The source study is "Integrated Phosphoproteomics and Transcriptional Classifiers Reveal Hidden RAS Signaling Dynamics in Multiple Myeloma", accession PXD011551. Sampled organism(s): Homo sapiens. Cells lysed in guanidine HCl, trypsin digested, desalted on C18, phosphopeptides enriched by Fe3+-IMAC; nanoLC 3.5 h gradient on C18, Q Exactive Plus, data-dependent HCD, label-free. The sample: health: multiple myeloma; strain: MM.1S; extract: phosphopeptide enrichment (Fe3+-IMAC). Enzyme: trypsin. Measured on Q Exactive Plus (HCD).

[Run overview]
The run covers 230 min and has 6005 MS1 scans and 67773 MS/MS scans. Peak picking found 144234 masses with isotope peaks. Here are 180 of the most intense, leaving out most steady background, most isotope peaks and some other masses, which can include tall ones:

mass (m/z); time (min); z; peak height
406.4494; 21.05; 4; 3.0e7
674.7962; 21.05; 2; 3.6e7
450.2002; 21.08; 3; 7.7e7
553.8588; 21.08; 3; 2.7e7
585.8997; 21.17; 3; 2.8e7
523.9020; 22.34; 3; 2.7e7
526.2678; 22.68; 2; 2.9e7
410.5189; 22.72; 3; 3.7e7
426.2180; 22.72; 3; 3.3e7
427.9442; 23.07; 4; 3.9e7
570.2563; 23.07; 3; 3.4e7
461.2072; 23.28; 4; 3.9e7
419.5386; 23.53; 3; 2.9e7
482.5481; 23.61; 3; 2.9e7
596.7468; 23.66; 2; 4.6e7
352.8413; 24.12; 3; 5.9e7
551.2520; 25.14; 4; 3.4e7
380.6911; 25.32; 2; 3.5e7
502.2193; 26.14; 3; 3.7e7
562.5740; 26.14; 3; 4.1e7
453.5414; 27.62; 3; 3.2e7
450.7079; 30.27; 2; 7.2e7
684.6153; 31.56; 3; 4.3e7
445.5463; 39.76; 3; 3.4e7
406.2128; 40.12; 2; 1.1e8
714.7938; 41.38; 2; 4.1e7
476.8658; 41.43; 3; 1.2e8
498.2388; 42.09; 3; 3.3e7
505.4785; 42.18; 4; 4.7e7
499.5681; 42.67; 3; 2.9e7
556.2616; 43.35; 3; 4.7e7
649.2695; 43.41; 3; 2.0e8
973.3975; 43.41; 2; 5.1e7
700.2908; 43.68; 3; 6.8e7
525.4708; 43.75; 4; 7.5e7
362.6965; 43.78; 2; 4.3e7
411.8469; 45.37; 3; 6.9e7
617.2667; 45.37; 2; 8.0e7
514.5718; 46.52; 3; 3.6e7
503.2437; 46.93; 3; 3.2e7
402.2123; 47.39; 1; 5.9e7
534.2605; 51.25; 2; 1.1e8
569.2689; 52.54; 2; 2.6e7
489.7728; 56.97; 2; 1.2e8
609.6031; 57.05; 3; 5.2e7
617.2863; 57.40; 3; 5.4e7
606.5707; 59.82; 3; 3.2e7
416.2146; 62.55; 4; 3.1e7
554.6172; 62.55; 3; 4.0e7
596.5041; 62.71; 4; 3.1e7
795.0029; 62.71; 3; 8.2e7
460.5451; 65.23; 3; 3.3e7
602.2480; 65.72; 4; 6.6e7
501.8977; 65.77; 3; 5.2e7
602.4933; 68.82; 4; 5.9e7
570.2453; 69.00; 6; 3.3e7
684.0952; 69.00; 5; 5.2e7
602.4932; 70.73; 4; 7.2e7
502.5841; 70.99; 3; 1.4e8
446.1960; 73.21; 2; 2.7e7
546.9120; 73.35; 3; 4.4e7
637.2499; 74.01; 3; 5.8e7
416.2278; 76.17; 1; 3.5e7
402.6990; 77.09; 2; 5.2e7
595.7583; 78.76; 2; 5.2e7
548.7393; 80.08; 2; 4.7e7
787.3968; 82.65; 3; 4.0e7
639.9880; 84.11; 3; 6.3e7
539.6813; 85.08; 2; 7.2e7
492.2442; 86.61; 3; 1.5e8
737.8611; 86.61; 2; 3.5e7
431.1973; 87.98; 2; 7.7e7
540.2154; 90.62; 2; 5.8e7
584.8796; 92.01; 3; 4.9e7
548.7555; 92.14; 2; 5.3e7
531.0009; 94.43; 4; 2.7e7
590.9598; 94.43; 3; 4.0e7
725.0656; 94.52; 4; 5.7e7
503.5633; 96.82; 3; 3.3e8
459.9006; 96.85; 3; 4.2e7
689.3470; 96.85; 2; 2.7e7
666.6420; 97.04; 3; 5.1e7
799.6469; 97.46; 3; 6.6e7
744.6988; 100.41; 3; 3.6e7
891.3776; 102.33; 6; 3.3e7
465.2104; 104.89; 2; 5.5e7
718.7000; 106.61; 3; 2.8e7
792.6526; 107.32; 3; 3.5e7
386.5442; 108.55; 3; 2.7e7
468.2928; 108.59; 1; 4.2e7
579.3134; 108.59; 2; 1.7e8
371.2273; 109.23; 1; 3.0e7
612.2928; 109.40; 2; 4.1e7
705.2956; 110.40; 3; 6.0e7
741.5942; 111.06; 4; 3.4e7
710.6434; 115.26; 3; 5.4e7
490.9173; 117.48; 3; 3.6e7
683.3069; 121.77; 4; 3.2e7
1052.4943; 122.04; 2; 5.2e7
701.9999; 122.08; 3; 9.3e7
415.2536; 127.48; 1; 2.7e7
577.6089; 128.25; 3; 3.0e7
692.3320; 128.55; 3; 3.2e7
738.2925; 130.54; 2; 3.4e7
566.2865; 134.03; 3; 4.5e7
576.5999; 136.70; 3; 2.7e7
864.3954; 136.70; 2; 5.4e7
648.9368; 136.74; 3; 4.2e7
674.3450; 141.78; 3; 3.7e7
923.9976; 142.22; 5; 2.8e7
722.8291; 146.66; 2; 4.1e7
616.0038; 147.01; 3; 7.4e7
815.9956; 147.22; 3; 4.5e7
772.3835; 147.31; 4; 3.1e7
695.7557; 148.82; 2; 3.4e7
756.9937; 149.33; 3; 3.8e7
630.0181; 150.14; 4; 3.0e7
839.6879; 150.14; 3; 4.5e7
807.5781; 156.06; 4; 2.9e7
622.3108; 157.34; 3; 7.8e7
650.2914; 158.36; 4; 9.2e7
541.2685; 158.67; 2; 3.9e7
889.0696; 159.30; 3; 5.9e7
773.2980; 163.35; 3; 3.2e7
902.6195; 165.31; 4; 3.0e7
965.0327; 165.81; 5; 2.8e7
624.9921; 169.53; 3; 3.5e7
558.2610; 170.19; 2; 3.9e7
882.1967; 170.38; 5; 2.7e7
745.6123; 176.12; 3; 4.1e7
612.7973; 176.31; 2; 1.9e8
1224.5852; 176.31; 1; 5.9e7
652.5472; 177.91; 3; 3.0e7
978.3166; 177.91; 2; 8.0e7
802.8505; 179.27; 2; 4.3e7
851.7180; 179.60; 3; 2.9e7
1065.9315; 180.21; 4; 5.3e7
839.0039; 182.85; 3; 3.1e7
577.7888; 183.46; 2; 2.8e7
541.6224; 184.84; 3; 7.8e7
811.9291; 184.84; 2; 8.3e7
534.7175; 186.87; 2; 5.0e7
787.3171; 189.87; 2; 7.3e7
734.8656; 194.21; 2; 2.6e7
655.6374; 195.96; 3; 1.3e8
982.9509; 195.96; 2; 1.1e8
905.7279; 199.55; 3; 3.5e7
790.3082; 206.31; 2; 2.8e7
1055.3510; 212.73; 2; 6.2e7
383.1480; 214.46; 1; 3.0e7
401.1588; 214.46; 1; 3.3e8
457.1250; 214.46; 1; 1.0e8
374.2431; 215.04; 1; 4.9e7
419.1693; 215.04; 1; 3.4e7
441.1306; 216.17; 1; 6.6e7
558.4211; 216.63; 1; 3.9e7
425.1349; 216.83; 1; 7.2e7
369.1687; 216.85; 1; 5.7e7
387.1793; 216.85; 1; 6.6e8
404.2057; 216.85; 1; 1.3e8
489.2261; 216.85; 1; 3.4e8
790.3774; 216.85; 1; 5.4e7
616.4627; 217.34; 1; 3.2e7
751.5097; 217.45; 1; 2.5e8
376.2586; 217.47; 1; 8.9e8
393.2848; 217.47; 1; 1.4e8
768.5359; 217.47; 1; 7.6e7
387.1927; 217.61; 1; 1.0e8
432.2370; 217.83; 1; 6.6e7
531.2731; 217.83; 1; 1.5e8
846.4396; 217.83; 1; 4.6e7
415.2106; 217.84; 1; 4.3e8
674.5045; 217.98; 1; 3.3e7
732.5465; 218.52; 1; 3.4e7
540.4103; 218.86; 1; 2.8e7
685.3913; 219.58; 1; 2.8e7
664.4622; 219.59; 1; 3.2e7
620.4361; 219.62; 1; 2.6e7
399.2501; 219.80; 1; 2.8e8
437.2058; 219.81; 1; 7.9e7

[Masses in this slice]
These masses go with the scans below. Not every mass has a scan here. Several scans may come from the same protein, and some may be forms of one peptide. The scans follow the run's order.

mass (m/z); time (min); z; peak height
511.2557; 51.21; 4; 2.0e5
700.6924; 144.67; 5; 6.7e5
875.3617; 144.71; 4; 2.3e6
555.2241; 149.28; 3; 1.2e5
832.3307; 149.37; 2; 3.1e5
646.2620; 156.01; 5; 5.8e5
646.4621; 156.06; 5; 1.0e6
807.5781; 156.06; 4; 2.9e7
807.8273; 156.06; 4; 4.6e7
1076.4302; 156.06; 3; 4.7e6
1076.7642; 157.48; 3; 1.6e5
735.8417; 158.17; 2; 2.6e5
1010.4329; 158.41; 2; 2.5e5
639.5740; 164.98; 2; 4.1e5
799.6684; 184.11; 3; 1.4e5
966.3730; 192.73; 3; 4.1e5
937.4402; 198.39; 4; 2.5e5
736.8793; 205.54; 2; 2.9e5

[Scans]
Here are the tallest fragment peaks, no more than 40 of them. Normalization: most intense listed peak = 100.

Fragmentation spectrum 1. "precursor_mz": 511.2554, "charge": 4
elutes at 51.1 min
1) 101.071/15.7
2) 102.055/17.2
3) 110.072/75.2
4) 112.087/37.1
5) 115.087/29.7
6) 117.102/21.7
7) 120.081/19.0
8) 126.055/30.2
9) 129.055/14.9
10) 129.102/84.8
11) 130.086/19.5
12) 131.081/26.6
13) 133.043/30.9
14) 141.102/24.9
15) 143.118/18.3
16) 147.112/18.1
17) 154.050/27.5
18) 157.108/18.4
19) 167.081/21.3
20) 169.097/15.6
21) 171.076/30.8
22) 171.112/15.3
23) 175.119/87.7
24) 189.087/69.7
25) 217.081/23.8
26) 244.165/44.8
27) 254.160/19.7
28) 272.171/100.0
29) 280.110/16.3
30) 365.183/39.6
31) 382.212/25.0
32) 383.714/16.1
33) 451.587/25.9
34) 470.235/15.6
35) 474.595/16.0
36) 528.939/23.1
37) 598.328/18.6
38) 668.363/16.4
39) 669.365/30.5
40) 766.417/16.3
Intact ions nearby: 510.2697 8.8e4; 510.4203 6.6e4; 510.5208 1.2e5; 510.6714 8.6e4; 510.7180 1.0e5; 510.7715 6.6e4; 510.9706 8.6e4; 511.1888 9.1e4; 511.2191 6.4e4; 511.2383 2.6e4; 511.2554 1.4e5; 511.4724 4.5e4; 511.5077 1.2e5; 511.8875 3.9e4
Fragment annotation: y1 147.112, y2 244.165, y3²⁺ 171.112, b5 598.328, b6²⁺ 365.183, y1-H2O 129.102, y1-NH3 130.086, Imm-Q 101.071, Imm-E 102.055, Imm-R-NH3 112.087
Peptide call: LAQERMEEDLRESNPPK
Conf.: likely, 80%
Not ruled out: another sequence or form, long shot, 20%
From: E3 ubiquitin-protein ligase TTC3 (TTC3, P53804), if the peptide is right

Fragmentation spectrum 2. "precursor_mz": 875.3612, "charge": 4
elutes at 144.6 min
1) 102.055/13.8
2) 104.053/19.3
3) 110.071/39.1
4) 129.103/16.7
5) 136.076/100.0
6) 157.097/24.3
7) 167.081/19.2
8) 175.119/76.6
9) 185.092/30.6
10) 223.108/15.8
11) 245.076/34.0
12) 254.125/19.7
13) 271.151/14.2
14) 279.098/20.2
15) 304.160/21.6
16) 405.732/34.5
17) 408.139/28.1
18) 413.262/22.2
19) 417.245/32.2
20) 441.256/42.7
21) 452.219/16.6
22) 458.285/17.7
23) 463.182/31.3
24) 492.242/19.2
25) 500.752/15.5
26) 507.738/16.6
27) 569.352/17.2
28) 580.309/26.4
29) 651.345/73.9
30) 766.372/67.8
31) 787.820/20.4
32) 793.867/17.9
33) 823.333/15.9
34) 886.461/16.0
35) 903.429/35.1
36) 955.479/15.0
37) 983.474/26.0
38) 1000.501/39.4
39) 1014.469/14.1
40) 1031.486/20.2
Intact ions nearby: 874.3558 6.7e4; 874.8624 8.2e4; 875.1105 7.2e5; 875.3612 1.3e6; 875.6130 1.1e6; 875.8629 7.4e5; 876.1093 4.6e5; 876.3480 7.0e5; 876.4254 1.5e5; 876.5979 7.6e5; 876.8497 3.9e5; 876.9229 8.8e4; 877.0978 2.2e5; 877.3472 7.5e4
Fragment annotation: y1 175.119, y2 304.160, y3 417.245, y4 580.309, y5 651.345, y6 766.372, y7 903.429, y7²⁺ 452.219, y8 1031.486, b2 271.151, b4 441.256, b5 569.352, b8 886.461, b9 1000.501, b9²⁺ 500.752, y8-NH3 1014.469, y8-NH3²⁺ 507.738, y13-H3PO4²⁺ 787.820, y14-H3PO4²⁺ 823.333, b2-NH3 254.125, b9-NH3 983.474, b9-NH3²⁺ 492.242, a4 413.262, internal-PS-CO 157.097, internal-PS-H2O 167.081, internal-PS 185.092, internal-DE 245.076, internal-YD 279.098, internal-YDE 408.139, internal-PSYD 463.182, Imm-E 102.055, Imm-M 104.053, Imm-H 110.071, Imm-Y 136.076
Peptide call: NRGLKEGMNPSYDEYADS[+79.9663]DEDQHDAYLER isolated at M+1
Conf.: very likely, 95%
Not ruled out: none in contention
From: FACT complex subunit SSRP1 (SSRP1, Q08945)

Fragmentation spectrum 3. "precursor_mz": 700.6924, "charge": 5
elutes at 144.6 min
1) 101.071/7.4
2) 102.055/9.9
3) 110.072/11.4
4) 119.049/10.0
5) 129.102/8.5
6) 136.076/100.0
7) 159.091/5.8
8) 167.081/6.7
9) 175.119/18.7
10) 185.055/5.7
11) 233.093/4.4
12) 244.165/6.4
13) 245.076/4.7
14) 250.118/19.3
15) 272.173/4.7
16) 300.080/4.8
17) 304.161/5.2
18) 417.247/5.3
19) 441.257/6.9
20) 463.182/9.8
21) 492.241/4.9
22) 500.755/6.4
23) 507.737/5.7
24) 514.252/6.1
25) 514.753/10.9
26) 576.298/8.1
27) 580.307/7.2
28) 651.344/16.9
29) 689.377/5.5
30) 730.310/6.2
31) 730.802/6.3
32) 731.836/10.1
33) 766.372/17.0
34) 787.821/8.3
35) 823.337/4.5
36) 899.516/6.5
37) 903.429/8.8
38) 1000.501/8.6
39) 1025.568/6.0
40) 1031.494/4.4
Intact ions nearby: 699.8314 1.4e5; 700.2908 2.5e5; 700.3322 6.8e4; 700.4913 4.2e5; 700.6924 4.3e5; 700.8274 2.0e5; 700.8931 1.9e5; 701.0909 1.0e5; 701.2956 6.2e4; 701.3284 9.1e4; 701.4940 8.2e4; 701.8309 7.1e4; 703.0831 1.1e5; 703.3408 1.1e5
Fragment annotation: y1 175.119, y2 304.161, y3 417.247, y4 580.307, y5 651.344, y6 766.372, y7 903.429, y8 1031.494, b4 441.257, b9 1000.501, b9²⁺ 500.755, b13²⁺ 731.836, y8-NH3²⁺ 507.737, y12-H3PO4²⁺ 730.310, y13-H3PO4²⁺ 787.821, y14-H3PO4²⁺ 823.337, b9-NH3²⁺ 492.241, internal-DE 245.076, internal-PSYD 463.182, Imm-Q 101.071, Imm-E 102.055, Imm-H 110.072, Imm-Y 136.076
Peptide call: NRGLKEGMNPSYDEYADS[+79.9663]DEDQHDAYLER isolated at M+2
Conf.: near certain, 98%
Not ruled out: none in contention
From: FACT complex subunit SSRP1 (SSRP1, Q08945)

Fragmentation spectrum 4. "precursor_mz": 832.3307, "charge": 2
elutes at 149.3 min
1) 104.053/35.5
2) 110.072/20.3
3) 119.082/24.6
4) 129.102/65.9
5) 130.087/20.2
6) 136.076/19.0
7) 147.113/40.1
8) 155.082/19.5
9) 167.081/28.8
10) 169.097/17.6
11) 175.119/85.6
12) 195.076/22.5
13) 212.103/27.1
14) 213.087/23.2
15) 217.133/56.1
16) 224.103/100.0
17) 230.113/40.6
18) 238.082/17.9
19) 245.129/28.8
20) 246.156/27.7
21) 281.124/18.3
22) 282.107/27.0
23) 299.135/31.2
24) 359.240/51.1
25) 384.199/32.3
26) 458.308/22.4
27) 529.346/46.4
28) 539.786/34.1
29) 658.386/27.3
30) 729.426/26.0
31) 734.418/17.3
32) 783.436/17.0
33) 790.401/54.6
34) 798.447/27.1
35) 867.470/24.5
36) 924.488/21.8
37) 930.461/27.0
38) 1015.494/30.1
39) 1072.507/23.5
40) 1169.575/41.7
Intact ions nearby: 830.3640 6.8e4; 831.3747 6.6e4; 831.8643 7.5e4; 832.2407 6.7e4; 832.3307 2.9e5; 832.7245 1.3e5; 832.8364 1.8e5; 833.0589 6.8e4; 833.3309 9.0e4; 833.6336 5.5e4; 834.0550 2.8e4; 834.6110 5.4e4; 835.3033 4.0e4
Fragment annotation: y1 175.119, y2 246.156, y3 359.240, y4 458.308, y5 529.346, y6 658.386, y7 729.426, b2 230.113, y8-H3PO4 798.447, y10-H3PO4 1015.494, y12-H3PO4 1169.575, b2-H2O 212.103, b2-NH3 213.087, b3-H3PO4 299.135, internal-PG 155.082
Peptide call: TQS[+79.9663]PGGC[+57.0215]S[+79.9663]AEAVLAR
Conf.: near certain, 99%
Not ruled out: none in contention
From: Protein HEXIM2 (HEXIM2, Q96MH2)

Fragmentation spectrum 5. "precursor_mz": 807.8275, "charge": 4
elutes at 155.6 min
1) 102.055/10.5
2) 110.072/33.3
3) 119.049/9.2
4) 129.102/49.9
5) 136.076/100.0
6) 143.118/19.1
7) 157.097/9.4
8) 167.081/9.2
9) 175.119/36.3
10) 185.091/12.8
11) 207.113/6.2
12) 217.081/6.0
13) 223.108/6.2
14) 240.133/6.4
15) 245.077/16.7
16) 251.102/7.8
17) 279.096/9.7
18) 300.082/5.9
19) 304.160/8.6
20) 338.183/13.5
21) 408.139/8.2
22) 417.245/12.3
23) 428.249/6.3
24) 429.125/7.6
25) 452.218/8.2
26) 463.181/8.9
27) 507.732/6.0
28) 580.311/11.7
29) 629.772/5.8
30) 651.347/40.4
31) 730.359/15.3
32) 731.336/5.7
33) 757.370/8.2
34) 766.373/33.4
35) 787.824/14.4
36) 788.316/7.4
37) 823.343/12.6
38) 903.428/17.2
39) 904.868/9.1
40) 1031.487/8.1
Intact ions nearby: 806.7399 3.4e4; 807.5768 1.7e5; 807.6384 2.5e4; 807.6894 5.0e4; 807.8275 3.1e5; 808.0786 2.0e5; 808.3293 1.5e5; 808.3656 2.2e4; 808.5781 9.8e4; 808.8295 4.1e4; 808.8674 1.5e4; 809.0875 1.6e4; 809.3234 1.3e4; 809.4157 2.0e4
Fragment annotation: y1 175.119, y2 304.160, y3 417.245, y4 580.311, y5 651.347, y6 766.373, y7 903.428, y7²⁺ 452.218, y8 1031.487, b4 428.249, b7 730.359, y8-NH3²⁺ 507.732, y10-NH3²⁺ 629.772, y13-H3PO4²⁺ 787.824, y14-H3PO4²⁺ 823.343, y15-H3PO4²⁺ 904.868, a2 143.118, internal-PS-CO 157.097, internal-PS-H2O 167.081, internal-PS 185.091, internal-DE-CO 217.081, internal-SY-CO 223.108, internal-DE 245.077, internal-SY 251.102, internal-YD 279.096, internal-YDE 408.139, internal-PSYD 463.181, Imm-E 102.055, Imm-H 110.072, Imm-Y 136.076
Peptide call: GLKEGMNPSYDEYADS[+79.9663]DEDQHDAYLER isolated at M+1
Conf.: near certain, 99%
Not ruled out: none in contention
From: FACT complex subunit SSRP1 (SSRP1, Q08945)

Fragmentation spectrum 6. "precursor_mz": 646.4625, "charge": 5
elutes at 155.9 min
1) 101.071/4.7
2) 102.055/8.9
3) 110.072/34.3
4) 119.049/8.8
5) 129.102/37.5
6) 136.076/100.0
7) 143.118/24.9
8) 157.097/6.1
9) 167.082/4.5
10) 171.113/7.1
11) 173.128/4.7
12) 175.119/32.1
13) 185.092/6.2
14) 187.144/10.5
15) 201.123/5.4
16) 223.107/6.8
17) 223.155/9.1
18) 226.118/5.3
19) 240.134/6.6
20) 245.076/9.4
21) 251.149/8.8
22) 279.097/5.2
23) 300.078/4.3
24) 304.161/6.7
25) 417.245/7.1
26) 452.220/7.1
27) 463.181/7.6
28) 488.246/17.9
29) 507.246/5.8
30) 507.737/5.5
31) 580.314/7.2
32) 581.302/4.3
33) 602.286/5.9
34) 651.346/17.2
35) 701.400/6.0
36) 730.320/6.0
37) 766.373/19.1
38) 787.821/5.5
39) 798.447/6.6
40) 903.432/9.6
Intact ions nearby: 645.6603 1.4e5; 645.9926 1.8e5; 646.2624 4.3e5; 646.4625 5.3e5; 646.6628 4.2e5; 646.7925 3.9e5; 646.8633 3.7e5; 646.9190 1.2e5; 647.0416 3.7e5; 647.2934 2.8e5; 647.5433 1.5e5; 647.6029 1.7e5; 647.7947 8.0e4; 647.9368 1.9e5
Fragment annotation: y1 175.119, y2 304.161, y3 417.245, y4 580.314, y5 651.346, y6 766.373, y7 903.432, y7²⁺ 452.220, b2 171.113, y8-H2O²⁺ 507.246, y8-NH3²⁺ 507.737, y13-H3PO4²⁺ 787.821, a2 143.118, internal-PS-CO 157.097, internal-PS-H2O 167.082, internal-PS 185.092, internal-DE 245.076, internal-YD 279.097, internal-PSYD 463.181, Imm-Q 101.071, Imm-E 102.055, Imm-H 110.072, Imm-Y 136.076
Peptide call: GLKEGMNPSYDEYADS[+79.9663]DEDQHDAYLER isolated at M+1
Conf.: likely, 80%
Not ruled out: GLKEGMNPS[+79.9663]YDEYADSDEDQHDAYLER isolated at M+1, long shot, 5%; another sequence or form, long shot, 15%
These differ only in where the modification sits.
From: FACT complex subunit SSRP1 (SSRP1, Q08945)

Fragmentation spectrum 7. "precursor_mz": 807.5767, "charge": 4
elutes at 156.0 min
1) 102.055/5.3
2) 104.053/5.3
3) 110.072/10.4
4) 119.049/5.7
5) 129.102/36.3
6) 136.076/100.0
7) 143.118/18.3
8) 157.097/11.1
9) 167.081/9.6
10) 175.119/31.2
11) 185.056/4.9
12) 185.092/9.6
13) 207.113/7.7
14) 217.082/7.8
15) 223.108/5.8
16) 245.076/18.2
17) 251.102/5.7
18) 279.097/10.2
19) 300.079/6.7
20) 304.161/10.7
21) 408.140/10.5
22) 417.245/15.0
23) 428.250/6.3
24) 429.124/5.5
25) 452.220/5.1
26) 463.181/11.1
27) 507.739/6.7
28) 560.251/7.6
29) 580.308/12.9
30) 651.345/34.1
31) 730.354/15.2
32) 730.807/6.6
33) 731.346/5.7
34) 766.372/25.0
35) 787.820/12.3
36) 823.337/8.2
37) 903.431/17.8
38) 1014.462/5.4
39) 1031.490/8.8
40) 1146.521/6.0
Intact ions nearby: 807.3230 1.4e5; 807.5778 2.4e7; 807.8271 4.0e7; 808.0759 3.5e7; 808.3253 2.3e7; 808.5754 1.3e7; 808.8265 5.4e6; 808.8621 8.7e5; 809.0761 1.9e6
Fragment annotation: y1 175.119, y2 304.161, y3 417.245, y4 580.308, y5 651.345, y6 766.372, y7 903.431, y7²⁺ 452.220, y8 1031.490, y9 1146.521, b4 428.250, b7 730.354, y8-NH3 1014.462, y8-NH3²⁺ 507.739, y13-H3PO4²⁺ 787.820, y14-H3PO4²⁺ 823.337, a2 143.118, internal-PS-CO 157.097, internal-PS-H2O 167.081, internal-PS 185.092, internal-DE-CO 217.082, internal-SY-CO 223.108, internal-DE 245.076, internal-SY 251.102, internal-YD 279.097, internal-YDE 408.140, internal-PSYD 463.181, Imm-E 102.055, Imm-M 104.053, Imm-H 110.072, Imm-Y 136.076
Peptide call: GLKEGMNPSYDEYADS[+79.9663]DEDQHDAYLER
Conf.: near certain, 98%
Not ruled out: none in contention
From: FACT complex subunit SSRP1 (SSRP1, Q08945)

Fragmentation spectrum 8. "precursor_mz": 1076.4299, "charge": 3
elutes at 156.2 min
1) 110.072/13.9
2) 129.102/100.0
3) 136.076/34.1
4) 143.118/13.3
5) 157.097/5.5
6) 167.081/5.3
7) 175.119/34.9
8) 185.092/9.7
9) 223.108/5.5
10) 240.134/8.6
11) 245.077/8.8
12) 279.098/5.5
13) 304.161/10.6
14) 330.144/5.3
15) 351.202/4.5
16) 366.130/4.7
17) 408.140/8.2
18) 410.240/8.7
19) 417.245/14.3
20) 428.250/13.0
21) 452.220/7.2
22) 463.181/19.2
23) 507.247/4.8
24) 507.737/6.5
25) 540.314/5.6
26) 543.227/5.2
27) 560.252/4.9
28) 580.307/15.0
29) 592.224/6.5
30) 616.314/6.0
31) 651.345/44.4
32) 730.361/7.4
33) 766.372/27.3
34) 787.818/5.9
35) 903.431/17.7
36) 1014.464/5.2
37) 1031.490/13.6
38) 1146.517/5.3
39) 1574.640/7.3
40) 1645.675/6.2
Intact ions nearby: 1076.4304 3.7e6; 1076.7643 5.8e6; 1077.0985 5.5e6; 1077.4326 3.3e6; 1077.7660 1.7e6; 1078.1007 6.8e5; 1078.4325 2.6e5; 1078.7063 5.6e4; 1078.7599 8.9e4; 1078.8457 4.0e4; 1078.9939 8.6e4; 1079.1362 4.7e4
Same neutral mass as scan 7, in a different charge state and at about the same time. Recurring here: scan 7's y3, y4, y5, y6, y7, y7²⁺, y8 and y9.
Fragment annotation: y1 175.119, y2 304.161, y3 417.245, y4 580.307, y5 651.345, y6 766.372, y7 903.431, y7²⁺ 452.220, y8 1031.490, y9 1146.517, b4 428.250, b6 616.314, b7 730.361, y8-NH3 1014.464, y8-H2O²⁺ 507.247, y8-NH3²⁺ 507.737, y13-H3PO4 1574.640, y13-H3PO4²⁺ 787.818, y14-H3PO4 1645.675, b4-H2O 410.240, a2 143.118, internal-PS-CO 157.097, internal-PS-H2O 167.081, internal-PS 185.092, internal-DE 245.077, internal-YD 279.098, internal-SYD 366.130, internal-YDE 408.140, internal-PSYD 463.181, internal-PSYDE 592.224, Imm-H 110.072, Imm-Y 136.076
Peptide call: GLKEGMNPSYDEYADS[+79.9663]DEDQHDAYLER
Conf.: near certain, 98%
Not ruled out: none in contention
From: FACT complex subunit SSRP1 (SSRP1, Q08945)

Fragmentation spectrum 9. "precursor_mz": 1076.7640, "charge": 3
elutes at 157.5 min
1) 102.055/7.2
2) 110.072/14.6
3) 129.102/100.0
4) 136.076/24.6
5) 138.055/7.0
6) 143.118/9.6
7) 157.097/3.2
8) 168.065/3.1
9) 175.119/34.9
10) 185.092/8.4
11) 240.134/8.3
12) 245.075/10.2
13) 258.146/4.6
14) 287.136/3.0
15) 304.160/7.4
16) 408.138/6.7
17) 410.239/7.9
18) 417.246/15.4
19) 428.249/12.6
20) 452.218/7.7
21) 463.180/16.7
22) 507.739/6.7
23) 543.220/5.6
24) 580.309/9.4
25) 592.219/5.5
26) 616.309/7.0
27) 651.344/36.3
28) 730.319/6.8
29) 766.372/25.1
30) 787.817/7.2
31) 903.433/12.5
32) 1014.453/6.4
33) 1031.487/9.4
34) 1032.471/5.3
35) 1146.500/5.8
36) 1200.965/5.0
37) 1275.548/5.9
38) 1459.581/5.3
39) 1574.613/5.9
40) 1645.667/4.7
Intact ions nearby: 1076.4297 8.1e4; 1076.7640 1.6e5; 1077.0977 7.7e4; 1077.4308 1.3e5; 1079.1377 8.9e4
Fragment annotation: y1 175.119, y2 304.160, y3 417.246, y4 580.309, y5 651.344, y6 766.372, y7 903.433, y7²⁺ 452.218, y8 1031.487, y9 1146.500, y10 1275.548, b4 428.249, b6 616.309, y2-NH3 287.136, y8-NH3 1014.453, y8-NH3²⁺ 507.739, y13-H3PO4 1574.613, y13-H3PO4²⁺ 787.817, y14-H3PO4 1645.667, b4-H2O 410.239, a2 143.118, internal-PS-CO 157.097, internal-PS 185.092, internal-KE-H2O 240.134, internal-DE 245.075, internal-KE 258.146, internal-YDE 408.138, internal-PSYD 463.180, Imm-E 102.055, Imm-H 110.072, Imm-Y 136.076
Peptide call: GLKEGMNPSYDEYADS[+79.9663]DEDQHDAYLER isolated at M+1
Conf.: near certain, 99%
Not ruled out: none in contention
From: FACT complex subunit SSRP1 (SSRP1, Q08945)

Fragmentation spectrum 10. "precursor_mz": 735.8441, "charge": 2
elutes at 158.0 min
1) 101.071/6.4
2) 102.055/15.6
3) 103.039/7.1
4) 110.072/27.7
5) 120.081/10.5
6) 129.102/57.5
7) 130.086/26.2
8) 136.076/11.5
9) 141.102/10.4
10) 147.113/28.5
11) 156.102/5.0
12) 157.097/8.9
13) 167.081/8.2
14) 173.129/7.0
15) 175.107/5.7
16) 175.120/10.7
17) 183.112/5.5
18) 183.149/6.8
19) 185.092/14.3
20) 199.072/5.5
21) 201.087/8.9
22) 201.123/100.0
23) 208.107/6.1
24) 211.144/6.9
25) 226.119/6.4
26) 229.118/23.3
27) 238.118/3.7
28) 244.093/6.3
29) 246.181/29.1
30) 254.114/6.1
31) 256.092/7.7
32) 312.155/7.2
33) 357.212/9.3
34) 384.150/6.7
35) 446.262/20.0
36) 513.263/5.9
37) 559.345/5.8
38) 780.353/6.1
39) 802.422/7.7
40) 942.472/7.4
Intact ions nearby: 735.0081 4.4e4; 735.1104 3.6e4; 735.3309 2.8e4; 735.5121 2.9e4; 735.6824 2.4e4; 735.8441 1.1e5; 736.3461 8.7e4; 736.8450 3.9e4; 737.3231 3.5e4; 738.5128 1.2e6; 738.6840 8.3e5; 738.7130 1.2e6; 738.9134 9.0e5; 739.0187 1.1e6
Fragment annotation: y1 147.113, y2 246.181, y4 446.262, y5 559.345, b2 229.118, y1-H2O 129.102, y1-NH3 130.086, y3-H2O 357.212, b3-H2O 312.155, a2 201.123, internal-AE 201.087, internal-DQ 244.093, Imm-Q 101.071, Imm-E 102.055
Peptide call: DITTS[+79.9663]ADQIAEVK
Conf.: long shot, 35%
Not ruled out: DIT[+79.9663]TSADQIAEVK, long shot, 30%; DITT[+79.9663]SADQIAEVK, long shot, 25%
These differ only in where the modification sits.
From: Protein phosphatase Slingshot homolog 2 (SSH2, Q76I76)

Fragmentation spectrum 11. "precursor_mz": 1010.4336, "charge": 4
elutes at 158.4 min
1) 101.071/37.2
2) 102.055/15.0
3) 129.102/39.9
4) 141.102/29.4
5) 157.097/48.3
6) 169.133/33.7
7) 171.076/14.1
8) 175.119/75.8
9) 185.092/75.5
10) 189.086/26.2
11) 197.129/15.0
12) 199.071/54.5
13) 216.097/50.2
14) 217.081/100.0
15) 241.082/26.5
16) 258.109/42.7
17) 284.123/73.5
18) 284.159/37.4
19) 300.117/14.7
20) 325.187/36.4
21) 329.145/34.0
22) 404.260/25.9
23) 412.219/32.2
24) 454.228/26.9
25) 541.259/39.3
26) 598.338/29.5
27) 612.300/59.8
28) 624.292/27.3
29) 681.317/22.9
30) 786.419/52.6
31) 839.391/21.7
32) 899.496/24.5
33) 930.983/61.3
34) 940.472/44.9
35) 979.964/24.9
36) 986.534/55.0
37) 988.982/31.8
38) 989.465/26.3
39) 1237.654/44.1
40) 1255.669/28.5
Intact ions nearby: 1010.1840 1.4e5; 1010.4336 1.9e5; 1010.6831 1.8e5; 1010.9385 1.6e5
Fragment annotation: y1 175.119, y3 404.260, y5 598.338, y7 786.419, y8 899.496, y9 986.534, b2 185.092, b3 284.159, b4 412.219, b5 541.259, b6 612.300, y12-H3PO4 1255.669, y19-H3PO4²⁺ 988.982, b7-H2O 681.317, b9-H2O 839.391, a2 157.097, internal-PV-CO 169.133, internal-ST-H2O 171.076, internal-ST 189.086, internal-PV 197.129, internal-TD-H2O 199.071, internal-TN 216.097, internal-TD 217.081, internal-QE 258.109, internal-DPA 284.123, internal-PVQ 325.187, internal-QEA 329.145, internal-PVQE 454.228, Imm-Q 101.071, Imm-E 102.055
Peptide call: SPVQEASSATDTDTNSQEDPADT[+79.9663]ASVS[+79.9663]SLSLSTGHTKR isolated at M+1
Conf.: long shot, 15%
Not ruled out: SPVQEASSATDTDTNSQEDPADTAS[+79.9663]VS[+79.9663]SLSLSTGHTKR isolated at M+1, long shot, 15%; SPVQEASSATDTDTNSQEDPADTAS[+79.9663]VSS[+79.9663]LSLSTGHTKR isolated at M+1, long shot, 5%; SPVQEASSATDTDTNS[+79.9663]QEDPADTASVS[+79.9663]SLSLSTGHTKR isolated at M+1, long shot, 5%; another sequence or form, toss-up, 60%
These differ only in where the modification sits.
From: Protein FAM91A1 (FAM91A1, Q658Y4), if the peptide is right

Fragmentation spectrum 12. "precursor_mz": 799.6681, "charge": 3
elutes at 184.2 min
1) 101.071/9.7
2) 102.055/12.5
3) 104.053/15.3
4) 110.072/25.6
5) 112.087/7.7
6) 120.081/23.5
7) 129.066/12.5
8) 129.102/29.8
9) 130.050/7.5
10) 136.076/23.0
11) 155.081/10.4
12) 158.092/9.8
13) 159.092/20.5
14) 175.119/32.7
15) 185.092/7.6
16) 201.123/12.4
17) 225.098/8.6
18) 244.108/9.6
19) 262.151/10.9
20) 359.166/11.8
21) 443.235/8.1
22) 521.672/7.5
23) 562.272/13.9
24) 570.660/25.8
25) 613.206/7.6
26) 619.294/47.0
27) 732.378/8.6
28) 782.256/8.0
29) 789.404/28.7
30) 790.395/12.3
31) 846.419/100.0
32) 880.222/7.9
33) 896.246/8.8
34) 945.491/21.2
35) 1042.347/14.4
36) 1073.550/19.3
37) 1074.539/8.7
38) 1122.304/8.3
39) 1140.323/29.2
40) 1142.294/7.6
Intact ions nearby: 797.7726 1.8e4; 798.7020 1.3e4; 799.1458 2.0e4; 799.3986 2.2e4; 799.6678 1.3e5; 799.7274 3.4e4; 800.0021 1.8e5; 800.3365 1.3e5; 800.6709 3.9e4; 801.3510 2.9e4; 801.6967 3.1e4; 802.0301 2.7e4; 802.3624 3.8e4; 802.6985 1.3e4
Fragment annotation: y1 175.119, y2 262.151, y4 562.272, y5 619.294, y6 732.378, y7 789.404, y8 846.419, y9 945.491, y11 1073.550, b7 896.246, b9 1140.323, b9²⁺ 570.660, y1-NH3 158.092, y3-NH3 359.166, b9-H3PO4 1042.347, b9-H2O 1122.304, b9-H3PO4²⁺ 521.672, internal-AG-CO 101.071, internal-AG 129.066, internal-SH 225.098, internal-GW 244.108, Imm-E 102.055, Imm-M 104.053, Imm-H 110.072, Imm-R-NH3 112.087, Imm-W 159.092
Peptide call: MESHS[+79.9663]EDEDLAGAVGGLGWNSR
Conf.: toss-up, 50%
Not ruled out: MES[+79.9663]HSEDEDLAGAVGGLGWNSR, toss-up, 50%
These differ only in where the modification sits.
From: Protein HEXIM2 (HEXIM2, Q96MH2)

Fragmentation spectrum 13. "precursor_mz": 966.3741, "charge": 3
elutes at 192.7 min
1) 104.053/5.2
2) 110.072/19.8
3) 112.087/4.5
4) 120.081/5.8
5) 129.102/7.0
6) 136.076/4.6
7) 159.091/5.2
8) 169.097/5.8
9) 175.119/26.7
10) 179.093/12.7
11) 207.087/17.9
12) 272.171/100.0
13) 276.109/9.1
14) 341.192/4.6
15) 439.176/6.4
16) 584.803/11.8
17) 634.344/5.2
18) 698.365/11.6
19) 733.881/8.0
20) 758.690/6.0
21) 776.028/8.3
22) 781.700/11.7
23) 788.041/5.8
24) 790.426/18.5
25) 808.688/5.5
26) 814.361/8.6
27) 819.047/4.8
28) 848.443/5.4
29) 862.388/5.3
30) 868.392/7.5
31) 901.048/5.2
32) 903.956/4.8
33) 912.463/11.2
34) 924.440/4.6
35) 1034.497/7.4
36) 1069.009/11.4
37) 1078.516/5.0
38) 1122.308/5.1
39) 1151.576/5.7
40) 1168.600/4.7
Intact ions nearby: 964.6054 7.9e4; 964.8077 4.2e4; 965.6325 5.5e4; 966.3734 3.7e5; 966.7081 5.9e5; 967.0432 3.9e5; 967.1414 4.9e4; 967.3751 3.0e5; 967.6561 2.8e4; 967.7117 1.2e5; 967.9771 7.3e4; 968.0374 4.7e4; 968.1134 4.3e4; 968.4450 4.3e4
Fragment annotation: y1 175.119, y2 272.171, y3 439.176, y3-H3PO4 341.192, y6-H3PO4 698.365, y11-H3PO4 1168.600, y11-H3PO4²⁺ 584.803, y12-H3PO4²⁺ 634.344, y15-H3PO4²⁺ 733.881, y16-H3PO4²⁺ 790.426, y18-H3PO4²⁺ 912.463, y20-H3PO4²⁺ 1034.497, b9-H3PO4 1122.308, Imm-M 104.053, Imm-H 110.072, Imm-R-NH3 112.087, Imm-W 159.091
Peptide call: MES[+79.9663]HS[+79.9663]EDEDLAGAVGGLGWNSRS[+79.9663]PR
Conf.: likely, 80%
Not ruled out: another sequence or form, long shot, 20%
From: Protein HEXIM2 (HEXIM2, Q96MH2), if the peptide is right

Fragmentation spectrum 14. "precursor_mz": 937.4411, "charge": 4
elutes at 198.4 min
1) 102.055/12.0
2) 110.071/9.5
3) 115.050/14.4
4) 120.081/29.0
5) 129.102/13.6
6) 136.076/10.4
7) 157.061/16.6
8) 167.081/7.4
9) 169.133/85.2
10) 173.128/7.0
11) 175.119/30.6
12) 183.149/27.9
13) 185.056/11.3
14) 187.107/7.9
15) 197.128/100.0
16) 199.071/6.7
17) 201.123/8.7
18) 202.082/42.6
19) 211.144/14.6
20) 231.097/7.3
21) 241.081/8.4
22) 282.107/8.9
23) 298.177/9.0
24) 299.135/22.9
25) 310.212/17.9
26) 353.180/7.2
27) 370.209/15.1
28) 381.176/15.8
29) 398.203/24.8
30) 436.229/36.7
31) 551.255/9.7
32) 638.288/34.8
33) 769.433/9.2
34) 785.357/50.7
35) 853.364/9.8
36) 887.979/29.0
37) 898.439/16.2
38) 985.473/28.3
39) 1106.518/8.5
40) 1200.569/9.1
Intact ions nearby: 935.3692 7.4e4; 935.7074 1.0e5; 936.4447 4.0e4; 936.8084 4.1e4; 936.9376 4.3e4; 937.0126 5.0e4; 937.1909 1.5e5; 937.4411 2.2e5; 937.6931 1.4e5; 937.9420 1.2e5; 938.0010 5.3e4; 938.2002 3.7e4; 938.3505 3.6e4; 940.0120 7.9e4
Fragment annotation: y1 175.119, y3 436.229, y4 551.255, y5 638.288, y6 785.357, y7 898.439, y8 985.473, y10 1200.569, b2 202.082, b3 299.135, b4 398.203, b2-NH3 185.056, b3-NH3 282.107, b4-NH3 381.176, a4 370.209, internal-PV-CO 169.133, internal-IS-CO 173.128, internal-IP-CO 183.149, internal-PV 197.128, internal-IS 201.123, internal-IP 211.144, internal-TE 231.097, internal-PIS 298.177, internal-PVI 310.212, Imm-E 102.055, Imm-H 110.071, Imm-F 120.081
Peptide call: SNPVIPISSSNHSARS[+79.9663]PFEGAVTESQSLFSDNFR isolated at M+2
Conf.: toss-up, 40%
Not ruled out: SNPVIPIS[+79.9663]SSNHSARSPFEGAVTESQSLFSDNFR isolated at M+2, long shot, 10%; SNPVIPISS[+79.9663]SNHSARSPFEGAVTESQSLFSDNFR isolated at M+2, long shot, 10%; SNPVIPISSS[+79.9663]NHSARSPFEGAVTESQSLFSDNFR isolated at M+2, long shot, 10%; another sequence or form, long shot, 30%
These differ only in where the modification sits.
From: CCR4-NOT transcription complex subunit 4 (CNOT4, O95628), if the peptide is right

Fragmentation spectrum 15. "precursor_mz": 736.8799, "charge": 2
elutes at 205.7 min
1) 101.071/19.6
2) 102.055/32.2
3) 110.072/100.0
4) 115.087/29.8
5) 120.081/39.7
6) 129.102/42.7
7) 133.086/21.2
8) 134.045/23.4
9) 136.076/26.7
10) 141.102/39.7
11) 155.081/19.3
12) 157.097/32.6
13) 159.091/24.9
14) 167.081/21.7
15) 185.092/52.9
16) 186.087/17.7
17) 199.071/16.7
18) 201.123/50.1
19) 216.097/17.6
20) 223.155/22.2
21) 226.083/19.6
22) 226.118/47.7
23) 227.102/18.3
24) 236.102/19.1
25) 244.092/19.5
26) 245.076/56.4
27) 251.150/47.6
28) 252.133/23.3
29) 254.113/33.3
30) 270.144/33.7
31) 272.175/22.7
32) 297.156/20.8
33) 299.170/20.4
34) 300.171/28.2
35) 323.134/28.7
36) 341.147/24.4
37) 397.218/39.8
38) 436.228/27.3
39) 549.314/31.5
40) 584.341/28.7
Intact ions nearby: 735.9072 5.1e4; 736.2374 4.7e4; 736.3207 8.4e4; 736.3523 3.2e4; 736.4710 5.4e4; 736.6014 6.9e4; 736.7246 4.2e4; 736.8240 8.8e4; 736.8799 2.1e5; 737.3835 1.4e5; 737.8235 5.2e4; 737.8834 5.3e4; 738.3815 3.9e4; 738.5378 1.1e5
Fragment annotation: y3 397.218, b2-H3PO4 167.081, b3-H3PO4 254.113, b4-H3PO4 341.147, Imm-Q 101.071, Imm-H 110.072
Peptide call: S[+79.9663]PSSLLIANLHLQ
Conf.: toss-up, 45%
Not ruled out: SPS[+79.9663]SLLIANLHLQ, long shot, 25%; SPSS[+79.9663]LLIANLHLQ, long shot, 20%
These differ only in where the modification sits.
From: Protein FAM91A1 (FAM91A1, Q658Y4)

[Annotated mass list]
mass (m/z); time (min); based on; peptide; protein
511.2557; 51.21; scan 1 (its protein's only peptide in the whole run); LAQERMEEDLRESNPPK (uncertain); TTC3, if the peptide is right (rests on one peptide)
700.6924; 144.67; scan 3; NRGLKEGMNPSYDEYADS[+79.9663]DEDQHDAYLER isolated at M+2; SSRP1
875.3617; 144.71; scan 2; NRGLKEGMNPSYDEYADS[+79.9663]DEDQHDAYLER isolated at M+1; SSRP1
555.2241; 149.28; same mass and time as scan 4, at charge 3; TQS[+79.9663]PGGC[+57.0215]S[+79.9663]AEAVLAR; HEXIM2
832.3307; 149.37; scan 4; TQS[+79.9663]PGGC[+57.0215]S[+79.9663]AEAVLAR; HEXIM2
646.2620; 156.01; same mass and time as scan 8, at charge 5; GLKEGMNPSYDEYADS[+79.9663]DEDQHDAYLER; SSRP1
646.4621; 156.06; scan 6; GLKEGMNPSYDEYADS[+79.9663]DEDQHDAYLER isolated at M+1 (site uncertain); SSRP1
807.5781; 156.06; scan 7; GLKEGMNPSYDEYADS[+79.9663]DEDQHDAYLER; SSRP1
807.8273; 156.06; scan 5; GLKEGMNPSYDEYADS[+79.9663]DEDQHDAYLER isolated at M+1; SSRP1
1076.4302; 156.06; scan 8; GLKEGMNPSYDEYADS[+79.9663]DEDQHDAYLER; SSRP1
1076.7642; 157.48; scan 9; GLKEGMNPSYDEYADS[+79.9663]DEDQHDAYLER isolated at M+1; SSRP1
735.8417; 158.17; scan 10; DITTS[+79.9663]ADQIAEVK (site uncertain); SSH2
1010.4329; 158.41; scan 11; SPVQEASSATDTDTNSQEDPADT[+79.9663]ASVS[+79.9663]SLSLSTGHTKR isolated at M+1 (only a guess); FAM91A1, if the peptide is right
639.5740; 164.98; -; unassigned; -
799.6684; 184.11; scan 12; MESHS[+79.9663]EDEDLAGAVGGLGWNSR (site uncertain); HEXIM2
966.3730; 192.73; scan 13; MES[+79.9663]HS[+79.9663]EDEDLAGAVGGLGWNSRS[+79.9663]PR (uncertain); HEXIM2, if the peptide is right
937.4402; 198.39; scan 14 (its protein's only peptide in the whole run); SNPVIPISSSNHSARS[+79.9663]PFEGAVTESQSLFSDNFR isolated at M+2 (only a guess); CNOT4, if the peptide is right (rests on one peptide)
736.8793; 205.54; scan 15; S[+79.9663]PSSLLIANLHLQ (site uncertain); FAM91A1

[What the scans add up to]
- Scans 2, 3, 5, 6, 7, 8 and 9: 2 peptides of FACT complex subunit SSRP1 (SSRP1, Q08945). These scans cover residues 427-455 of its 709 residues.
- Scans 4 and 12: 2 peptides of Protein HEXIM2 (HEXIM2, Q96MH2). These scans cover residues 49-70 and 74-88 of its 286 residues. Scan 13 may belong here too.